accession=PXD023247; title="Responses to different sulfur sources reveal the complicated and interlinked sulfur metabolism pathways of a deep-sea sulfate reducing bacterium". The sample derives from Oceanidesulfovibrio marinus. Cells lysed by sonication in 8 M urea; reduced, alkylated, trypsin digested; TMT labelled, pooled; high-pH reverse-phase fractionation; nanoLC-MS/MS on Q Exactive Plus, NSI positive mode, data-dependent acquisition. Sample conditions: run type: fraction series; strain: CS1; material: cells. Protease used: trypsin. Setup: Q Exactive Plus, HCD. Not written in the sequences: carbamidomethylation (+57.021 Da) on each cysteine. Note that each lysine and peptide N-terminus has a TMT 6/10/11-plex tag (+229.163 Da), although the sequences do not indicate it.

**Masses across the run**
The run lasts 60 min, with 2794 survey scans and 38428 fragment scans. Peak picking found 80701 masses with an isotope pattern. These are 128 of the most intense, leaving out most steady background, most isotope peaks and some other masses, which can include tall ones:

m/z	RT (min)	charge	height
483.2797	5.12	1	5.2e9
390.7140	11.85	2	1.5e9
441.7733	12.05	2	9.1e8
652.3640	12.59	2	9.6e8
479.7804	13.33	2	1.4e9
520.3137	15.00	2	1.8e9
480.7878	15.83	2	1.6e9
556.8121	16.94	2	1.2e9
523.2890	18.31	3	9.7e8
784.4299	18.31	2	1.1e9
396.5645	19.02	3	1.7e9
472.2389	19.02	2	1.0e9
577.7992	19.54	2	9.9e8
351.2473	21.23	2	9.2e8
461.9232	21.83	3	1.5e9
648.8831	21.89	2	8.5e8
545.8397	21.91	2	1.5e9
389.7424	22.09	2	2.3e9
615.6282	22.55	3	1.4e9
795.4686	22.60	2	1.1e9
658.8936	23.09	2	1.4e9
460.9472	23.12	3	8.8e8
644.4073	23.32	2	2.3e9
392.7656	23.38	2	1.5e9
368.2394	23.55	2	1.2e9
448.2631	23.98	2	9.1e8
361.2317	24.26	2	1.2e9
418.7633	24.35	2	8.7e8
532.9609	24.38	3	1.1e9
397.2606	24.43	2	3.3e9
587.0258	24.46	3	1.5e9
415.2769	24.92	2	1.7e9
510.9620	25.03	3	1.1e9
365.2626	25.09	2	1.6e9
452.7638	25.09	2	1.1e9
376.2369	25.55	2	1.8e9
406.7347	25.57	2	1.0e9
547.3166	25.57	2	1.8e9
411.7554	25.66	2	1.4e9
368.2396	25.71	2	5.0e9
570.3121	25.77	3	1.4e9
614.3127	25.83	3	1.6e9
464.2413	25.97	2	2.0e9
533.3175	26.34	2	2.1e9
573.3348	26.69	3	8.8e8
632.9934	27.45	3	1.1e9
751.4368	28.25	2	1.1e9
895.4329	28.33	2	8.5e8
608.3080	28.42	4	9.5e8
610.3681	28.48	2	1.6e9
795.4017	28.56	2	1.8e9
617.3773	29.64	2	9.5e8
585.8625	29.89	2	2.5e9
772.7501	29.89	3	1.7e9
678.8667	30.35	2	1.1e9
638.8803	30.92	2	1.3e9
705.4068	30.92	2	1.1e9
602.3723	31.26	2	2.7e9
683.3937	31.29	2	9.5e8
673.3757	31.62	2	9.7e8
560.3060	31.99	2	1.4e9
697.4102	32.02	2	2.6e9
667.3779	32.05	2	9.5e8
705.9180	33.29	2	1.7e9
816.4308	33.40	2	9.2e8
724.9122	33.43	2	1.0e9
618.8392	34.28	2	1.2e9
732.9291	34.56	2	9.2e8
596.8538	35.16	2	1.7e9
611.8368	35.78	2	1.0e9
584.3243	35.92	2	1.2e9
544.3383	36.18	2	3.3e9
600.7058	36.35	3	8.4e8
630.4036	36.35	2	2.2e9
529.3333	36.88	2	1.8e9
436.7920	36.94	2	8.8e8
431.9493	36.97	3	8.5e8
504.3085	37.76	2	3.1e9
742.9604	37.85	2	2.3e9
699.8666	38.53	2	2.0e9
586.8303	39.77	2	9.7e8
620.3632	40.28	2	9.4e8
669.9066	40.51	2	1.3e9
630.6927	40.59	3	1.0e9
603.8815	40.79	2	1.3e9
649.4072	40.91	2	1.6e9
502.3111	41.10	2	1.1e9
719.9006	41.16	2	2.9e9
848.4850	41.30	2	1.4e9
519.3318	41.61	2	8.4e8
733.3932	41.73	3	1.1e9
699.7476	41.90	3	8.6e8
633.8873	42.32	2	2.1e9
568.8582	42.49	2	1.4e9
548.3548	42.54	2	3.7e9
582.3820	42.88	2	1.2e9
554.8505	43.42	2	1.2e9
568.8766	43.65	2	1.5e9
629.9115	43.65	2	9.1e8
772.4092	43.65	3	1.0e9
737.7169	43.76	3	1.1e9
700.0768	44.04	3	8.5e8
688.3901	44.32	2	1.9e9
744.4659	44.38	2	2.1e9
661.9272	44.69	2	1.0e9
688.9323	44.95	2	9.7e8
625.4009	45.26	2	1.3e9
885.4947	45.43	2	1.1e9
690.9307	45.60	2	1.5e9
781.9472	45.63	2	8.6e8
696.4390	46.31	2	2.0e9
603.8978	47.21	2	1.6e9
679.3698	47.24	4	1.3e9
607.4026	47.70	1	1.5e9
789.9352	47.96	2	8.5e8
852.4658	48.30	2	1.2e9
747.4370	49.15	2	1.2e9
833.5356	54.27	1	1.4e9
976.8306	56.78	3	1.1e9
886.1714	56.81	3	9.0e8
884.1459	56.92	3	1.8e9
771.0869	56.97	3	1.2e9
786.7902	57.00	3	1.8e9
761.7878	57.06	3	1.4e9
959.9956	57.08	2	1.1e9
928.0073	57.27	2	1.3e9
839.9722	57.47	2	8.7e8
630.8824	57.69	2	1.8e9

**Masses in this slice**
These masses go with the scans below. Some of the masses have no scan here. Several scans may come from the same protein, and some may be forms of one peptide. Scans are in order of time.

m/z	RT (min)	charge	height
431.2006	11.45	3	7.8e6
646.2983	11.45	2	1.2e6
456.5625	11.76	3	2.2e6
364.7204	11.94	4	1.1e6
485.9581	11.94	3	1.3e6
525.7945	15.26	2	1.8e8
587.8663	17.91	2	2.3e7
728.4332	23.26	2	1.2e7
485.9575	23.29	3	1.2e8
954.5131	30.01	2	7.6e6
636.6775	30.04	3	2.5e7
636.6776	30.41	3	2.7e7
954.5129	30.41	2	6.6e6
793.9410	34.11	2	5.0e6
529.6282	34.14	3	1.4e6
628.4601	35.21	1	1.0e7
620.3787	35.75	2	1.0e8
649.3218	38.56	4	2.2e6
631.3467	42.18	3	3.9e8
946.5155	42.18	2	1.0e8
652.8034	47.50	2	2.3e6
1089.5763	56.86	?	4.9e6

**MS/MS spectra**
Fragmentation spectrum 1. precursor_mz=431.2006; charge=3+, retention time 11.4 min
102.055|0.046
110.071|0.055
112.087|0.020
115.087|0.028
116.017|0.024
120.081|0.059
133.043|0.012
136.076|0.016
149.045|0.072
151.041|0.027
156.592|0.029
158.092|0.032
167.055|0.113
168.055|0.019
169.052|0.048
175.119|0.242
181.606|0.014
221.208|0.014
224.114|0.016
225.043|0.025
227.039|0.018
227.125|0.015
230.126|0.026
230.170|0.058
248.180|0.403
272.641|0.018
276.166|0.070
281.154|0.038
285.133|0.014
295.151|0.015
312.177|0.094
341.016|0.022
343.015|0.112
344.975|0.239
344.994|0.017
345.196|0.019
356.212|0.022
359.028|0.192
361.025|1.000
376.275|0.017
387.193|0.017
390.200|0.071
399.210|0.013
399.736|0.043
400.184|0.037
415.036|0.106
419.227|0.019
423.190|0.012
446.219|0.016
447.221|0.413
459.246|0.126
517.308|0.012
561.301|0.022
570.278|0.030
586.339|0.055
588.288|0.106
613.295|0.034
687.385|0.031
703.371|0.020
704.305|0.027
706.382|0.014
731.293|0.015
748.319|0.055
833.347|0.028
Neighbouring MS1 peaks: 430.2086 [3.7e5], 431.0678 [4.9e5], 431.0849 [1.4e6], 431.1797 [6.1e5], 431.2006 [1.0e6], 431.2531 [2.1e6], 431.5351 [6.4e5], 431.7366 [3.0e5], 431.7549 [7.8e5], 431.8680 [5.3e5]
Call: CGPCEFHR
Posterior probability: 99%
Source protein: Heme b synthase (ahbD, A0A6P1ZKC5)
Labelled peaks: 447.22 b(2); 175.12 y(1); 459.25 y(3); 588.29 y(4); 312.18 y(2); 390.20 b(1); 120.08 imm. F; 230.17 intact tag; 748.32 y(5); 110.07 imm. H; 102.06 imm. E; 158.09 y(1)-NH3; 570.28 y(4)-H2O; 156.59 y(2)++; 833.35 b(5); 704.31 b(4); 230.13 y(3)++; 112.09 imm. R-NH3; 419.23 a(2); 731.29 y(5)-NH3; 295.15 y(2)-NH3; 423.19 y(6)++; 133.04 imm. C(cam)

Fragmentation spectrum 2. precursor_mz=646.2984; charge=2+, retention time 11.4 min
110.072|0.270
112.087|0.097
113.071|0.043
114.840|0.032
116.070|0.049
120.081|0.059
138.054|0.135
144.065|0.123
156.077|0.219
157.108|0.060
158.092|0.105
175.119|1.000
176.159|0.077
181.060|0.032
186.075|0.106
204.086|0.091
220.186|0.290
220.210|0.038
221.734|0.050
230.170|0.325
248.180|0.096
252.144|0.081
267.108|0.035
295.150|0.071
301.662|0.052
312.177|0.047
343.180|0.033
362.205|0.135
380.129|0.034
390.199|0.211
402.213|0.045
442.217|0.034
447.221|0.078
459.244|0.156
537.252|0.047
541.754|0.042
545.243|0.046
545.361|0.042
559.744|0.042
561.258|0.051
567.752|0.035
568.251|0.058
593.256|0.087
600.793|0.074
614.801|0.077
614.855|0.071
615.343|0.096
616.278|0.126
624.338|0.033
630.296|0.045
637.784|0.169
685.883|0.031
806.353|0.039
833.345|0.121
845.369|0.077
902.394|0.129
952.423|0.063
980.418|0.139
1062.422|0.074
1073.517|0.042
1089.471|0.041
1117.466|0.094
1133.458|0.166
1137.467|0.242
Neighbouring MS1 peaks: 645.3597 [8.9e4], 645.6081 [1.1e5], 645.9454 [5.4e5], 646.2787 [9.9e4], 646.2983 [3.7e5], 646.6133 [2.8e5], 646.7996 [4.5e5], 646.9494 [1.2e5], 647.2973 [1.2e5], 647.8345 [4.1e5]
The same neutral mass as scan 1, in a different charge state and at about the same time. Shared peaks include that scan's b(1), b(2), b(5), y(1), y(2) and y(3).
Call: CGPCEFHR
Posterior probability: 99%
Source protein: Heme b synthase (ahbD, A0A6P1ZKC5)
Labelled peaks: 175.12 y(1); 230.17 intact tag; 110.07 imm. H; 390.20 b(1); 637.78 parent-NH3++; 459.24 y(3); 980.42 b(6); 362.21 a(1); 902.39 y(7); 833.35 b(5); 158.09 y(1)-NH3; 112.09 imm. R-NH3; 1117.47 b(7); 447.22 b(2); 845.37 y(6); 295.15 y(2)-NH3; 952.42 a(6); 157.11 y(1)-H2O; 120.08 imm. F; 312.18 y(2); 1089.47 a(7); 442.22 y(3)-NH3

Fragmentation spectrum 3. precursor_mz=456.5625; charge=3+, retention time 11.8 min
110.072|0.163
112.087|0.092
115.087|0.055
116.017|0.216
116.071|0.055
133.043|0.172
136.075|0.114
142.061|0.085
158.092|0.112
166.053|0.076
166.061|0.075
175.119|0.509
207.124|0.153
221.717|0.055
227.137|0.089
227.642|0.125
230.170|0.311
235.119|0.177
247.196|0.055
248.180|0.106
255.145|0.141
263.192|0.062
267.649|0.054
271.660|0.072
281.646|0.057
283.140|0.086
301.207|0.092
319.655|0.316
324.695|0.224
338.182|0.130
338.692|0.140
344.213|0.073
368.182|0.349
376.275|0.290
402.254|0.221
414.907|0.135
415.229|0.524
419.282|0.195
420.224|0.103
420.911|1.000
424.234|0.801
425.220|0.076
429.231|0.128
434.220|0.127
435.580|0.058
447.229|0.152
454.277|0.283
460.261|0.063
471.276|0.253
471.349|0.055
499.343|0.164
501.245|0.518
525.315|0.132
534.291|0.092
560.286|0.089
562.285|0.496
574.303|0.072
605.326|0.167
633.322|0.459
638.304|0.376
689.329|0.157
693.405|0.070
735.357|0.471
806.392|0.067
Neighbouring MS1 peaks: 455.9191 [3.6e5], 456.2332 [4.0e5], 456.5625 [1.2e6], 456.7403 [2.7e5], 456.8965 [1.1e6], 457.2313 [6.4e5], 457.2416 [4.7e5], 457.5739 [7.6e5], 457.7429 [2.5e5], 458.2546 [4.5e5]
Call: ATCAPHYYR
Posterior probability: 99%
Source protein: Heme b synthase (ahbD, A0A6P1ZKC5)
Labelled peaks: 501.25 y(3); 175.12 y(1); 562.29 b(3); 735.36 y(5); 633.32 b(4); 638.30 y(4); 368.18 y(5)++; 319.66 y(4)++; 230.17 intact tag; 402.25 b(2); 133.04 imm. C(cam); 605.33 a(4); 110.07 imm. H; 338.18 y(2); 434.22 b(6)++; 136.08 imm. Y; 158.09 y(1)-NH3; 301.21 b(1); 112.09 imm. R-NH3; 534.29 a(3); 806.39 y(6)

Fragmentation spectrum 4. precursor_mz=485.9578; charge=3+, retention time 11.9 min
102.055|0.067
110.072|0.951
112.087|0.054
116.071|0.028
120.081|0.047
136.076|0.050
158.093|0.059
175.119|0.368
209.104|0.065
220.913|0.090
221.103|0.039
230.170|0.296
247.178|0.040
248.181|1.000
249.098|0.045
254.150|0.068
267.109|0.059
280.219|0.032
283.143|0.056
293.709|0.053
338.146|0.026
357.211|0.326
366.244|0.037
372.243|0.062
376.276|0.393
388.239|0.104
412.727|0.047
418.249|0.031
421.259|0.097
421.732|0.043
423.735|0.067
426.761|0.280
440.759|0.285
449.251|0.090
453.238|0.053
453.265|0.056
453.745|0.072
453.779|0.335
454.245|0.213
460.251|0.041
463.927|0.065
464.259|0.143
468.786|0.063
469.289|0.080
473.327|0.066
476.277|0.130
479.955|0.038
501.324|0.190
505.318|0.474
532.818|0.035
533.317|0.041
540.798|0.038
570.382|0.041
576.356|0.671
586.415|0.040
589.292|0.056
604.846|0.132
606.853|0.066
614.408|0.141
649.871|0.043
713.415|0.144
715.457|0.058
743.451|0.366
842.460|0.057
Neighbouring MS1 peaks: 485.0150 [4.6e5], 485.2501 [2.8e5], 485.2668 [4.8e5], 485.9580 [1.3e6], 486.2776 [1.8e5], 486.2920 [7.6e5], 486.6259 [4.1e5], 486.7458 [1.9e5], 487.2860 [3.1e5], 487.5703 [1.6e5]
Call: ASIIEHAEK
Posterior probability: 99%
Source protein: ATP synthase subunit b (atpF, A0A6P1ZK30)
Labelled peaks: 110.07 imm. H; 576.36 y(3); 505.32 y(2); 376.28 y(1); 743.45 b(5); 357.21 y(4)++; 230.17 intact tag; 440.76 b(6)++; 501.32 b(3); 713.42 y(4); 614.41 b(4); 476.28 b(7)++; 388.24 b(2); 102.06 imm. E; 473.33 a(3); 209.10 int. HA; 267.11 int. EH; 715.46 a(5); 842.46 y(5); 412.73 y(5)-H2O++; 249.10 int. EH-H2O; 421.73 y(5)++; 586.42 a(4); 479.96 parent-H2O+++; 540.80 b(8)++; 338.15 int. EHA

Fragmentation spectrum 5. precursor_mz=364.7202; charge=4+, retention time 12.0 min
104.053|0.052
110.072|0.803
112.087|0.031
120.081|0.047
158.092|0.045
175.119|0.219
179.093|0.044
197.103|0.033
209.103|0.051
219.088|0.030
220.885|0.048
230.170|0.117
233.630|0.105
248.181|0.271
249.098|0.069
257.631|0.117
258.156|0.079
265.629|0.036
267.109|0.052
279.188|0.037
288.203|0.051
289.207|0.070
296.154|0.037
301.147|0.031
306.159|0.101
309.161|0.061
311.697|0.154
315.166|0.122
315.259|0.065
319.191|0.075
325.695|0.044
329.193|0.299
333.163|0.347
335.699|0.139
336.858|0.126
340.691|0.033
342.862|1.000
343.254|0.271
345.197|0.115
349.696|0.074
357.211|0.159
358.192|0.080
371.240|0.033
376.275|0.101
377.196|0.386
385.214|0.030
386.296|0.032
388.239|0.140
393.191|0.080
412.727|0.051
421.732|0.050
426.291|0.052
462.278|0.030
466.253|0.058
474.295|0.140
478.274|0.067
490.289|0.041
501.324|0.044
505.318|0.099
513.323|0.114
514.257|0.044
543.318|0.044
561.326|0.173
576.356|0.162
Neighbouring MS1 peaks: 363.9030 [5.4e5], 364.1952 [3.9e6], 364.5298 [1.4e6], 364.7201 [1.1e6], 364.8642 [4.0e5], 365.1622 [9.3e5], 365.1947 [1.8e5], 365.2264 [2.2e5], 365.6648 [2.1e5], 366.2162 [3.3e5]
The same neutral mass as scan 4, at another charge and at about the same time. Recurring here: scan 4's b(2), b(3), y(1), y(2), y(3), y(4)++ and y(5)++.
Call: ASIIEHAEK
Posterior probability: 99%
Source protein: ATP synthase subunit b (atpF, A0A6P1ZK30)
Labelled peaks: 110.07 imm. H; 576.36 y(3); 357.21 y(4)++; 388.24 b(2); 230.17 intact tag; 376.28 y(1); 505.32 y(2); 478.27 y(6)++; 412.73 y(5)-H2O++; 421.73 y(5)++; 501.32 b(3)

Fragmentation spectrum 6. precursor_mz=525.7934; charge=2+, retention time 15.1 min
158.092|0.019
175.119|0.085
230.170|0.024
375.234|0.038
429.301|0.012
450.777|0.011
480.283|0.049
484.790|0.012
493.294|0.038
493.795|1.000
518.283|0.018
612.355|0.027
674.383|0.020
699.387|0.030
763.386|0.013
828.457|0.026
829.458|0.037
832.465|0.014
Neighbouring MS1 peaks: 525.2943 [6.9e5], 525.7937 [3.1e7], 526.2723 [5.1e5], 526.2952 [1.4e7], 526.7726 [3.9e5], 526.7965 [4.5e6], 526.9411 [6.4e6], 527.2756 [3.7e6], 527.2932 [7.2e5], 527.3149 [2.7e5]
Call: M[+15.9949]AVESIR
Posterior probability: 90%
Source protein: ATP synthase subunit b (atpF, A0A6P1ZK30)
Labelled peaks: 493.80 parent-CH4SO++; 175.12 y(1); 375.23 y(3); 699.39 b(5)-CH4SO; 612.36 b(4)-CH4SO; 230.17 intact tag; 674.38 y(6); 158.09 y(1)-NH3; 763.39 b(5)

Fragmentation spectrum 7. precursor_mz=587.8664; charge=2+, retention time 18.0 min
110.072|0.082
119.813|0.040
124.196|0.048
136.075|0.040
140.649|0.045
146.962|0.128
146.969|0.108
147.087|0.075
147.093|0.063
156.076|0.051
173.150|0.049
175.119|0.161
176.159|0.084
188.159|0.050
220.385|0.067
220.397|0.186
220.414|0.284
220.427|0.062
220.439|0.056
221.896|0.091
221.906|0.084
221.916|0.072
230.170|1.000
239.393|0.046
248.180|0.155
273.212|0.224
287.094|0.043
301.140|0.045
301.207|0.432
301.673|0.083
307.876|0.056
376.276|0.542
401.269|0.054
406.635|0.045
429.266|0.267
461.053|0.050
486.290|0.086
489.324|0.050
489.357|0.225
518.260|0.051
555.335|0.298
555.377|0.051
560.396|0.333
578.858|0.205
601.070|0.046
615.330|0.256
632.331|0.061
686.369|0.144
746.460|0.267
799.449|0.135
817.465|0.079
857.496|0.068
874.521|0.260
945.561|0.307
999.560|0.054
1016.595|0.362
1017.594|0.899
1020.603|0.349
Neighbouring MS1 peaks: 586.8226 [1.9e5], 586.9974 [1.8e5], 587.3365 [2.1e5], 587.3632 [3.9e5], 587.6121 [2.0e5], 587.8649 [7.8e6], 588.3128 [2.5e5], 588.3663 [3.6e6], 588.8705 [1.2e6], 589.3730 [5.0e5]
Call: AQGEALK
Posterior probability: 99%
Source protein: ATP synthase subunit b (atpF, A0A6P1ZK30)
Labelled peaks: 230.17 intact tag; 376.28 y(1); 301.21 b(1); 560.40 y(3); 429.27 b(2); 746.46 y(5); 874.52 y(6); 615.33 b(4); 489.36 y(2); 273.21 a(1); 578.86 parent-H2O++; 686.37 b(5); 799.45 b(6); 486.29 b(3); 857.50 y(6)-NH3; 401.27 a(2)

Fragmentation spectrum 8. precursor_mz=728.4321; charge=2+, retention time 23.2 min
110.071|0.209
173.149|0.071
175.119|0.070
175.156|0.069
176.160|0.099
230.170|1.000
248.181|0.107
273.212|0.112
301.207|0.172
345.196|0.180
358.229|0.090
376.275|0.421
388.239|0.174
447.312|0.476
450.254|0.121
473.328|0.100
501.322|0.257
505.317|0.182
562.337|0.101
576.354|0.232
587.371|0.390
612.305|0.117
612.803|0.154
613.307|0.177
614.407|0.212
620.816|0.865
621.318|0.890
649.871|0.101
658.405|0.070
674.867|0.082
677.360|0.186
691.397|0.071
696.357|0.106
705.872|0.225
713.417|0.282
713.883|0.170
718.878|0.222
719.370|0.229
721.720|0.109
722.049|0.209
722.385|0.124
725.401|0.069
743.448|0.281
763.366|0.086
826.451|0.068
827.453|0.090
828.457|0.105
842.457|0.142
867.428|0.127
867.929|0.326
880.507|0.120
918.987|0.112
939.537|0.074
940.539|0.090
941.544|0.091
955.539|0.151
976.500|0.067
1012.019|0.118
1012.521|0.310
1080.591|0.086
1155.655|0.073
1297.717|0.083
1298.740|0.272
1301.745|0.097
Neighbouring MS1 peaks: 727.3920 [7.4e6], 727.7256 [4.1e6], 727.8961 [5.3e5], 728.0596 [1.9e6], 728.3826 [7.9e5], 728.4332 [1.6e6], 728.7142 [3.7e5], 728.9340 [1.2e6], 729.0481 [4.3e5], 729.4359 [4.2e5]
Same neutral mass as scan 4, at another charge, but 11 min later. The peaks in common include scan 4's b(3), b(4), b(5), y(1), y(2), y(3), y(4) and y(5).
Call: ASIIEHAEK
Posterior probability: 99%
Source protein: ATP synthase subunit b (atpF, A0A6P1ZK30)
Labelled peaks: 230.17 intact tag; 376.28 y(1); 713.42 y(4); 743.45 b(5); 501.32 b(3); 576.35 y(3); 614.41 b(4); 110.07 imm. H; 505.32 y(2); 388.24 b(2); 301.21 b(1); 955.54 y(6); 842.46 y(5); 880.51 b(6); 273.21 a(1); 473.33 a(3); 1080.59 b(8); 1155.66 y(8)
Probable second peptide in the scan: DVYRPGHADITYDAK (3+), giving 447.31 y(2); 562.34 y(3); 725.40 y(4); 826.45 y(5); 939.54 y(6)

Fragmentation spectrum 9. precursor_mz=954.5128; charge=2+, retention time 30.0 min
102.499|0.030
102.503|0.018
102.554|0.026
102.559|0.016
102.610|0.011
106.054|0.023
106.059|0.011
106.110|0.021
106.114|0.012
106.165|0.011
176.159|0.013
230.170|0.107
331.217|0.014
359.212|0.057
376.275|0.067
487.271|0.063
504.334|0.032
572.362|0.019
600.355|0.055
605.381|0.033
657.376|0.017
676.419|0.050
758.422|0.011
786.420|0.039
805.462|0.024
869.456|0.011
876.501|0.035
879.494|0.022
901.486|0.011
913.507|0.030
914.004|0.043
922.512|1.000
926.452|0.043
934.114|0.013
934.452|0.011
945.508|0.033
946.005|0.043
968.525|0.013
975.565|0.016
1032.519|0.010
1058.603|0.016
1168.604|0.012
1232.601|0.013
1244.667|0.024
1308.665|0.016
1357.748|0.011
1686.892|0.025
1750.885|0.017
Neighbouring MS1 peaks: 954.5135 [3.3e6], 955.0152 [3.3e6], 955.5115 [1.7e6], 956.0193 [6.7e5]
Call: EQLGEM[+15.9949]VAEATQK
Posterior probability: 99%
Source protein: ATP synthase subunit b (atpF, A0A6P1ZK30)
Labelled peaks: 922.51 parent-CH4SO++; 230.17 intact tag; 376.28 y(1); 487.27 b(2); 359.21 b(1); 600.36 b(3); 676.42 y(4); 946.01 parent-NH3++; 786.42 b(5); 876.50 y(6); 605.38 y(3); 945.51 parent-H2O++; 504.33 y(2); 1244.67 y(10)-CH4SO; 805.46 y(5); 572.36 a(3); 657.38 b(4); 1058.60 y(8)-CH4SO; 975.57 y(7); 1308.67 y(10); 331.22 a(1); 968.53 b(7)-CH4SO; 1232.60 b(9); 1168.60 b(9)-CH4SO; 758.42 a(5); 869.46 b(6)-CH4SO; 1357.75 y(11)-CH4SO; 1032.52 b(7)

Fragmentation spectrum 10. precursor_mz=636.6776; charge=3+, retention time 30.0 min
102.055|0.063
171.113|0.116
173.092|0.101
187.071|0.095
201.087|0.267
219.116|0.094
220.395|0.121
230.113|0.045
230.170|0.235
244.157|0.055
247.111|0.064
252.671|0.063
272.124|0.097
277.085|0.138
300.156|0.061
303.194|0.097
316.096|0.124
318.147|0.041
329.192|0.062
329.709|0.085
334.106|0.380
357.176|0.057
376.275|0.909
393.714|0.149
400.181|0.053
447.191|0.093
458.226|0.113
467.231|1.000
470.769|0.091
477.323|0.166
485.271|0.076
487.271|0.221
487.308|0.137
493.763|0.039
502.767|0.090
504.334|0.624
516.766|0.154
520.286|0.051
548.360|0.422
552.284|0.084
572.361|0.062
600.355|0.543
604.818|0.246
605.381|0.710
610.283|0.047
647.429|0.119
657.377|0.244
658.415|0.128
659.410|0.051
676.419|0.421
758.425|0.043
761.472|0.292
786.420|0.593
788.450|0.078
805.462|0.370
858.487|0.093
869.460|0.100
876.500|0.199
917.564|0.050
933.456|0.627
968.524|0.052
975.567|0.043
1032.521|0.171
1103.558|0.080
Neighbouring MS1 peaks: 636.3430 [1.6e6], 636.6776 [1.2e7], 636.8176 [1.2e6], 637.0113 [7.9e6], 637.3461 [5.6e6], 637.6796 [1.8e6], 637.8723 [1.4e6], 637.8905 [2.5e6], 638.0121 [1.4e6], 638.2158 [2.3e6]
The same neutral mass as scan 9, in a different charge state and at about the same time. The peaks in common include that scan's b(7), y(1), y(2), y(3), y(4), y(5), y(6) and y(7).
Call: EQLGEM[+15.9949]VAEATQK
Posterior probability: 99%
Source protein: ATP synthase subunit b (atpF, A0A6P1ZK30)
Labelled peaks: 376.28 y(1); 605.38 y(3); 933.46 b(6); 504.33 y(2); 786.42 b(5); 600.36 b(3); 676.42 y(4); 334.11 int. GEM[+15.9949]; 805.46 y(5); 201.09 int. AE; 657.38 b(4); 230.17 intact tag; 487.27 b(2); 876.50 y(6); 1032.52 b(7); 277.09 int. EM[+15.9949]; 487.31 y(2)-NH3; 658.42 y(4)-H2O; 316.10 int. GEM[+15.9949]-H2O; 171.11 int. LG; 173.09 int. AT; 869.46 b(6)-CH4SO; 303.19 y(3)++; 272.12 int. AEA; 187.07 int. GE; 219.12 int. M[+15.9949]V-CO; 858.49 y(6)-H2O; 447.19 int. LGEM[+15.9949]; 329.71 y(4)-H2O++; 1103.56 b(8); 247.11 int. M[+15.9949]V; 102.06 imm. E; 252.67 y(2)++; 572.36 a(3); 300.16 int. LGE; 244.16 y(2)-NH3++; 968.52 b(7)-CH4SO; 230.11 int. TQ; 758.43 a(5); 975.57 y(7); 318.15 int. M[+15.9949]VA

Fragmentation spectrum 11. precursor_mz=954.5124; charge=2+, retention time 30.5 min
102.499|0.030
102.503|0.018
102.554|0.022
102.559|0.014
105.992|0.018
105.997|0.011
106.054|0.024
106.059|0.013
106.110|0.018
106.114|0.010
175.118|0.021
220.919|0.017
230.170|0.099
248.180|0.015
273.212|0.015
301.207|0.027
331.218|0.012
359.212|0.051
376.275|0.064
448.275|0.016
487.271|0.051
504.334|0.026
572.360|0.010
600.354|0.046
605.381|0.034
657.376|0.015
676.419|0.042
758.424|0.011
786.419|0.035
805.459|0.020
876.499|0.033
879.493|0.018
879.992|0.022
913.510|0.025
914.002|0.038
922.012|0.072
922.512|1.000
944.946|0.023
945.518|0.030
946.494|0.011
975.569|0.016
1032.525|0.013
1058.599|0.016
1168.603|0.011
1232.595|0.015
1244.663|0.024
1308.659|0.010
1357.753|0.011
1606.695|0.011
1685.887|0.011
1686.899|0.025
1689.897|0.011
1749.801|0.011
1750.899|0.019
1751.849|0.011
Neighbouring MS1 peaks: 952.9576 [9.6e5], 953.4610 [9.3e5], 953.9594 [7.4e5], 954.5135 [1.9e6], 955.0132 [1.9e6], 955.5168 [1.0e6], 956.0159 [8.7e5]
The same neutral mass as scan 10, in a different charge state. Shared peaks include that scan's b(7), y(1), y(2), y(3), y(4), y(5), y(6) and y(7).
Call: EQLGEM[+15.9949]VAEATQK
Posterior probability: 99%
Source protein: ATP synthase subunit b (atpF, A0A6P1ZK30)
Labelled peaks: 922.51 parent-CH4SO++; 230.17 intact tag; 376.28 y(1); 359.21 b(1); 487.27 b(2); 600.35 b(3); 676.42 y(4); 786.42 b(5); 605.38 y(3); 876.50 y(6); 504.33 y(2); 1244.66 y(10)-CH4SO; 805.46 y(5); 975.57 y(7); 1058.60 y(8)-CH4SO; 657.38 b(4); 1232.60 b(9); 1032.53 b(7); 331.22 a(1); 1168.60 b(9)-CH4SO; 1357.75 y(11)-CH4SO; 758.42 a(5); 572.36 a(3); 1308.66 y(10)

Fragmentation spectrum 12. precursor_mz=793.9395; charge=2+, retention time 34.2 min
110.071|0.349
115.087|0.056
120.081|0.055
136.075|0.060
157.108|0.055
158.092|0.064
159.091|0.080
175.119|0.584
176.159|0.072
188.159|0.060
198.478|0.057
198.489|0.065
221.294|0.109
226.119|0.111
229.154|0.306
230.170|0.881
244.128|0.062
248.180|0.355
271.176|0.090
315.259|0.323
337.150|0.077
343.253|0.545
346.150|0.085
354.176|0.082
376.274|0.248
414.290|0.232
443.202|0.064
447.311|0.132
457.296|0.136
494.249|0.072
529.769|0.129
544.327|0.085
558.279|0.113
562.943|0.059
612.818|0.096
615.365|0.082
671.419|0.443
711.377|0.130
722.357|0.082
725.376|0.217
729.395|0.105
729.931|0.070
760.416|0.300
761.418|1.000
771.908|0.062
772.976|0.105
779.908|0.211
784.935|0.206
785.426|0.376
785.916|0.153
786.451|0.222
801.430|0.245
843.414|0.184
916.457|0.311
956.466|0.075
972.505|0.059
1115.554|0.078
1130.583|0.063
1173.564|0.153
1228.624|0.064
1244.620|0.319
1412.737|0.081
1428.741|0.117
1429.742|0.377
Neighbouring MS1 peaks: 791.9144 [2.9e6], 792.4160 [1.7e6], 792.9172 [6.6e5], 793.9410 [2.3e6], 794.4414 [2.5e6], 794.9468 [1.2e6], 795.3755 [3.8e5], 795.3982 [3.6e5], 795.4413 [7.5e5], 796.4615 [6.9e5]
Call: INSAADDAAGLAIR
Posterior probability: 99%
Source protein: Flagellin (DQK91_16735, A0A6P1ZCE7)
Labelled peaks: 230.17 intact tag; 175.12 y(1); 343.25 b(1); 671.42 y(7); 785.43 parent-NH3++; 315.26 a(1); 1244.62 y(13); 916.46 b(7); 801.43 b(6); 786.45 y(8); 784.94 parent-H2O++; 457.30 b(2); 271.18 y(2)-NH3; 544.33 b(3); 615.37 b(4); 1115.55 b(10); 158.09 y(1)-NH3; 1228.62 b(11); 1130.58 y(12); 972.51 y(10); 157.11 y(1)-H2O

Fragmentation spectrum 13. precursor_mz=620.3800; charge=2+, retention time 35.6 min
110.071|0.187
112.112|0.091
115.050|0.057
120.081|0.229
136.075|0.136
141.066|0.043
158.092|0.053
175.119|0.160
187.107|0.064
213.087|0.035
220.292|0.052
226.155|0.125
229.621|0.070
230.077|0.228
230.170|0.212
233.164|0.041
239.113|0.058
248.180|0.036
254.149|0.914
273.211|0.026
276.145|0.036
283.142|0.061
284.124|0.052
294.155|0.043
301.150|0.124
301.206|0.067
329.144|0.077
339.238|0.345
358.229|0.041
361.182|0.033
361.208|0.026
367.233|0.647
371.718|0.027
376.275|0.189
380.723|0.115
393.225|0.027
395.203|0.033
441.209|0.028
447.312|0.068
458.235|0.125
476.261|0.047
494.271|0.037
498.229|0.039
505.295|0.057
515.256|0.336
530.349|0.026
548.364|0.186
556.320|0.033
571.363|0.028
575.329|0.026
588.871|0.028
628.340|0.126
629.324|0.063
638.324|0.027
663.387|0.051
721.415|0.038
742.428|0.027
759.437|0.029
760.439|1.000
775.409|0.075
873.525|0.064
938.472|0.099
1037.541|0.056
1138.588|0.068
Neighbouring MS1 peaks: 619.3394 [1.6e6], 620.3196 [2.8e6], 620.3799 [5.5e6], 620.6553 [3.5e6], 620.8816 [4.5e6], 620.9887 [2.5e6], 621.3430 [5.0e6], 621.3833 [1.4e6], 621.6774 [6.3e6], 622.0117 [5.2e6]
Call: unknown

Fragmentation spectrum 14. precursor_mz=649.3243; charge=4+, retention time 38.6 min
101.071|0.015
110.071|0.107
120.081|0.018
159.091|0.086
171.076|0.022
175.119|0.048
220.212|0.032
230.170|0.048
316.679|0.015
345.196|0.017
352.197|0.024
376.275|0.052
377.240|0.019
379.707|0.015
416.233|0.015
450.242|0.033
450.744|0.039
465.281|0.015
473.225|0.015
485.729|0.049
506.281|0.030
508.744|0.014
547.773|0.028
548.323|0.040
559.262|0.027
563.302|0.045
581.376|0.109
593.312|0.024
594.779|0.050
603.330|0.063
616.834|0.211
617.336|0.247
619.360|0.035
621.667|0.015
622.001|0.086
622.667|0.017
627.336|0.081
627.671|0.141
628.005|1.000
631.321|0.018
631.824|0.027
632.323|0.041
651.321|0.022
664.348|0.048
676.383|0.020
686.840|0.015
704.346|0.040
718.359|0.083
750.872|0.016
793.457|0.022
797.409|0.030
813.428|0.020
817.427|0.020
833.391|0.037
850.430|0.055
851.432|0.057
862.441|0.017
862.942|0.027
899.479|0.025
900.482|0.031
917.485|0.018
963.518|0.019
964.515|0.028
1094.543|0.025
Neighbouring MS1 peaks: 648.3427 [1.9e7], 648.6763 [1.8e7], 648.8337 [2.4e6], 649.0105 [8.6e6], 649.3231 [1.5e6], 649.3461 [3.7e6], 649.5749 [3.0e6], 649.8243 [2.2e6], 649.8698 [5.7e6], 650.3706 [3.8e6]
Call: DMLDEHFALAQPAEGHPMLSR
Posterior probability: 99%
Source protein: N-carbamoylputrescine amidase (aguB, A0ABX6NCQ8)
Labelled peaks: 110.07 imm. H; 603.33 y(5); 594.78 b(8)++; 485.73 b(6)++; 175.12 y(1); 230.17 intact tag; 704.35 b(4); 833.39 b(5); 506.28 y(4); 797.41 y(7); 547.77 y(10)++; 559.26 b(7)++; 1094.54 y(10); 651.32 b(9)++; 120.08 imm. F; 345.20 b(1); 750.87 b(11)++; 101.07 imm. Q; 686.84 b(10)++
Probable second peptide in the scan: FEPDVPPIR (2+), giving 581.38 y(5); 718.36 b(4); 793.46 y(7); 817.43 b(5)

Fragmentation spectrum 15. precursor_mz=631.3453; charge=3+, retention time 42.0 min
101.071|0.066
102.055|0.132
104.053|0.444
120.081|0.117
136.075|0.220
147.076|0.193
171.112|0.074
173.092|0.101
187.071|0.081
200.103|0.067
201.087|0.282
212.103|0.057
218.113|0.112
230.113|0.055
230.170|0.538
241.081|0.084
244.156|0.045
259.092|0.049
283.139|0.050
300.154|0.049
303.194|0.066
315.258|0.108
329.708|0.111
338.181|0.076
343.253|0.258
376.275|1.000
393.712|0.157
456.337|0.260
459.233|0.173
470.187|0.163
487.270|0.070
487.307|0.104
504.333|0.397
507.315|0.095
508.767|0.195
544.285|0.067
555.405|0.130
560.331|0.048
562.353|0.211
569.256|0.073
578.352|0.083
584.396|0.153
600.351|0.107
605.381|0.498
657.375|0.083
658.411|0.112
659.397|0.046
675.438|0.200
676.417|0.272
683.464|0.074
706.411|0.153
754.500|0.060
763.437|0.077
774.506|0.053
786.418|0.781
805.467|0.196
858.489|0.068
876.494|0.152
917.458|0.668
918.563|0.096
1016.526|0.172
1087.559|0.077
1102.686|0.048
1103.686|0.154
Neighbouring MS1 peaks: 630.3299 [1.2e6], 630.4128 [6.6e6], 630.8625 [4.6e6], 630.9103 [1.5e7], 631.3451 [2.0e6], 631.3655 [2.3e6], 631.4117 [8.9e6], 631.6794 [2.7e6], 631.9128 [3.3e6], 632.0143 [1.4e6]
Compared with scan 11, the neutral mass is about 16.00 Da lighter. Recurring here: scan 11's b(4), b(5), y(1), y(2), y(3), y(4), y(5) and y(6). Moved by the same mass: that scan's b(7) to 1016.53.
Call: EQLGEMVAEATQK
Posterior probability: 99%
Source protein: ATP synthase subunit b (atpF, A0A6P1ZK30)
Labelled peaks: 376.28 y(1); 786.42 b(5); 917.46 b(6); 230.17 intact tag; 605.38 y(3); 104.05 imm. M; 504.33 y(2); 201.09 int. AE; 676.42 y(4); 805.47 y(5); 1016.53 b(7); 876.49 y(6); 102.06 imm. E; 658.41 y(4)-H2O; 329.71 y(4)-H2O++; 600.35 b(3); 487.31 y(2)-NH3; 173.09 int. AT; 657.38 b(4); 187.07 int. GE; 1087.56 b(8); 171.11 int. LG; 487.27 b(2); 858.49 y(6)-H2O; 101.07 imm. Q; 303.19 y(3)++; 212.10 int. TQ-H2O; 230.11 int. TQ; 300.15 int. LGE; 659.40 y(4)-NH3; 244.16 y(2)-NH3++

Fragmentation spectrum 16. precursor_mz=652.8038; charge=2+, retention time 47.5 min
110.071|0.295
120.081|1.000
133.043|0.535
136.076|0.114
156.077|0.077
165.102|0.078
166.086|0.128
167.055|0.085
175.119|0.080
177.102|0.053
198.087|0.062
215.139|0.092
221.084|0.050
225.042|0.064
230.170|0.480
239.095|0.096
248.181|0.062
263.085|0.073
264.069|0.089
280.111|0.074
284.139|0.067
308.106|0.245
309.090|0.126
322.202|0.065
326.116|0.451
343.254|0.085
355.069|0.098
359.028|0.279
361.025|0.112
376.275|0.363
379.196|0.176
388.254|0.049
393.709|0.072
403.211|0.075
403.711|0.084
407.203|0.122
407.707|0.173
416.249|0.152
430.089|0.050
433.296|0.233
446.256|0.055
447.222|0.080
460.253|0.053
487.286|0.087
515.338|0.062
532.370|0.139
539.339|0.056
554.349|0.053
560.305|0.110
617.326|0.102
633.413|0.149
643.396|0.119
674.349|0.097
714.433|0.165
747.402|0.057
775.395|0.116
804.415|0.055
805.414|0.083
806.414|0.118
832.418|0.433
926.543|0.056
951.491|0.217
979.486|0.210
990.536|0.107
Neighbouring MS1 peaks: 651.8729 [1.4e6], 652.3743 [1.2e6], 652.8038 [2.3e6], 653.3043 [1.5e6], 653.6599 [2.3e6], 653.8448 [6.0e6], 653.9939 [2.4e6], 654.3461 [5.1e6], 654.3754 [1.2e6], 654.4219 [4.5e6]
Call: GCLGGTGFCF
Posterior probability: 99%
Source protein: Heme b synthase (ahbD, A0A6P1ZKC5)
Labelled peaks: 120.08 imm. F; 133.04 imm. C(cam); 230.17 intact tag; 326.12 y(2); 832.42 b(7); 308.11 y(2)-H2O; 951.49 a(8); 979.49 b(8); 166.09 y(1); 775.40 b(6); 560.31 b(3); 617.33 b(4); 674.35 b(5); 447.22 b(2); 747.40 a(6)

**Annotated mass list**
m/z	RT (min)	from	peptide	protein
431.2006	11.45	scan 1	CGPCEFHR	ahbD
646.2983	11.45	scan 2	CGPCEFHR	ahbD
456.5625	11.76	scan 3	ATCAPHYYR	ahbD
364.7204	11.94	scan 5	ASIIEHAEK	atpF
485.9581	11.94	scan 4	ASIIEHAEK	atpF
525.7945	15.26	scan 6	M[+15.9949]AVESIR	atpF
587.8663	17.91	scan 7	AQGEALK	atpF
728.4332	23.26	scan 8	ASIIEHAEK	atpF
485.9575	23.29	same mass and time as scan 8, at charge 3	ASIIEHAEK	atpF
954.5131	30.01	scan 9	EQLGEM[+15.9949]VAEATQK	atpF
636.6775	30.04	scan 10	EQLGEM[+15.9949]VAEATQK	atpF
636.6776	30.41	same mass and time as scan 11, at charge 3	EQLGEM[+15.9949]VAEATQK	atpF
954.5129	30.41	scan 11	EQLGEM[+15.9949]VAEATQK	atpF
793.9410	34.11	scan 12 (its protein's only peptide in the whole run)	INSAADDAAGLAIR	Flagellin (A0A6P1ZCE7) (rests on one peptide)
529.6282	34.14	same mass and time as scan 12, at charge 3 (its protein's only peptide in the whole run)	INSAADDAAGLAIR	Flagellin (A0A6P1ZCE7) (rests on one peptide)
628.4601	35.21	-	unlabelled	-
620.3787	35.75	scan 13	unlabelled	-
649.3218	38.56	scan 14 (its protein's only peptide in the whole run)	DMLDEHFALAQPAEGHPMLSR	aguB (rests on one peptide)
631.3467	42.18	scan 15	EQLGEMVAEATQK	atpF
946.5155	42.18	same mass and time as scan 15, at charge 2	EQLGEMVAEATQK	atpF
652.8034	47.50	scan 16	GCLGGTGFCF	ahbD
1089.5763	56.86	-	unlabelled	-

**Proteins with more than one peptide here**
- Scans 1, 2, 3 and 16: 3 peptides of Heme b synthase (ahbD, A0A6P1ZKC5). These scans cover residues 269-277, 303-312 and 360-367 of its 402 residues.
- Scans 4, 5, 6, 7, 8, 9, 10, 11 and 15: 4 peptides of ATP synthase subunit b (atpF, A0A6P1ZK30). These scans cover residues 117-132 and 151-170 of its 195 residues.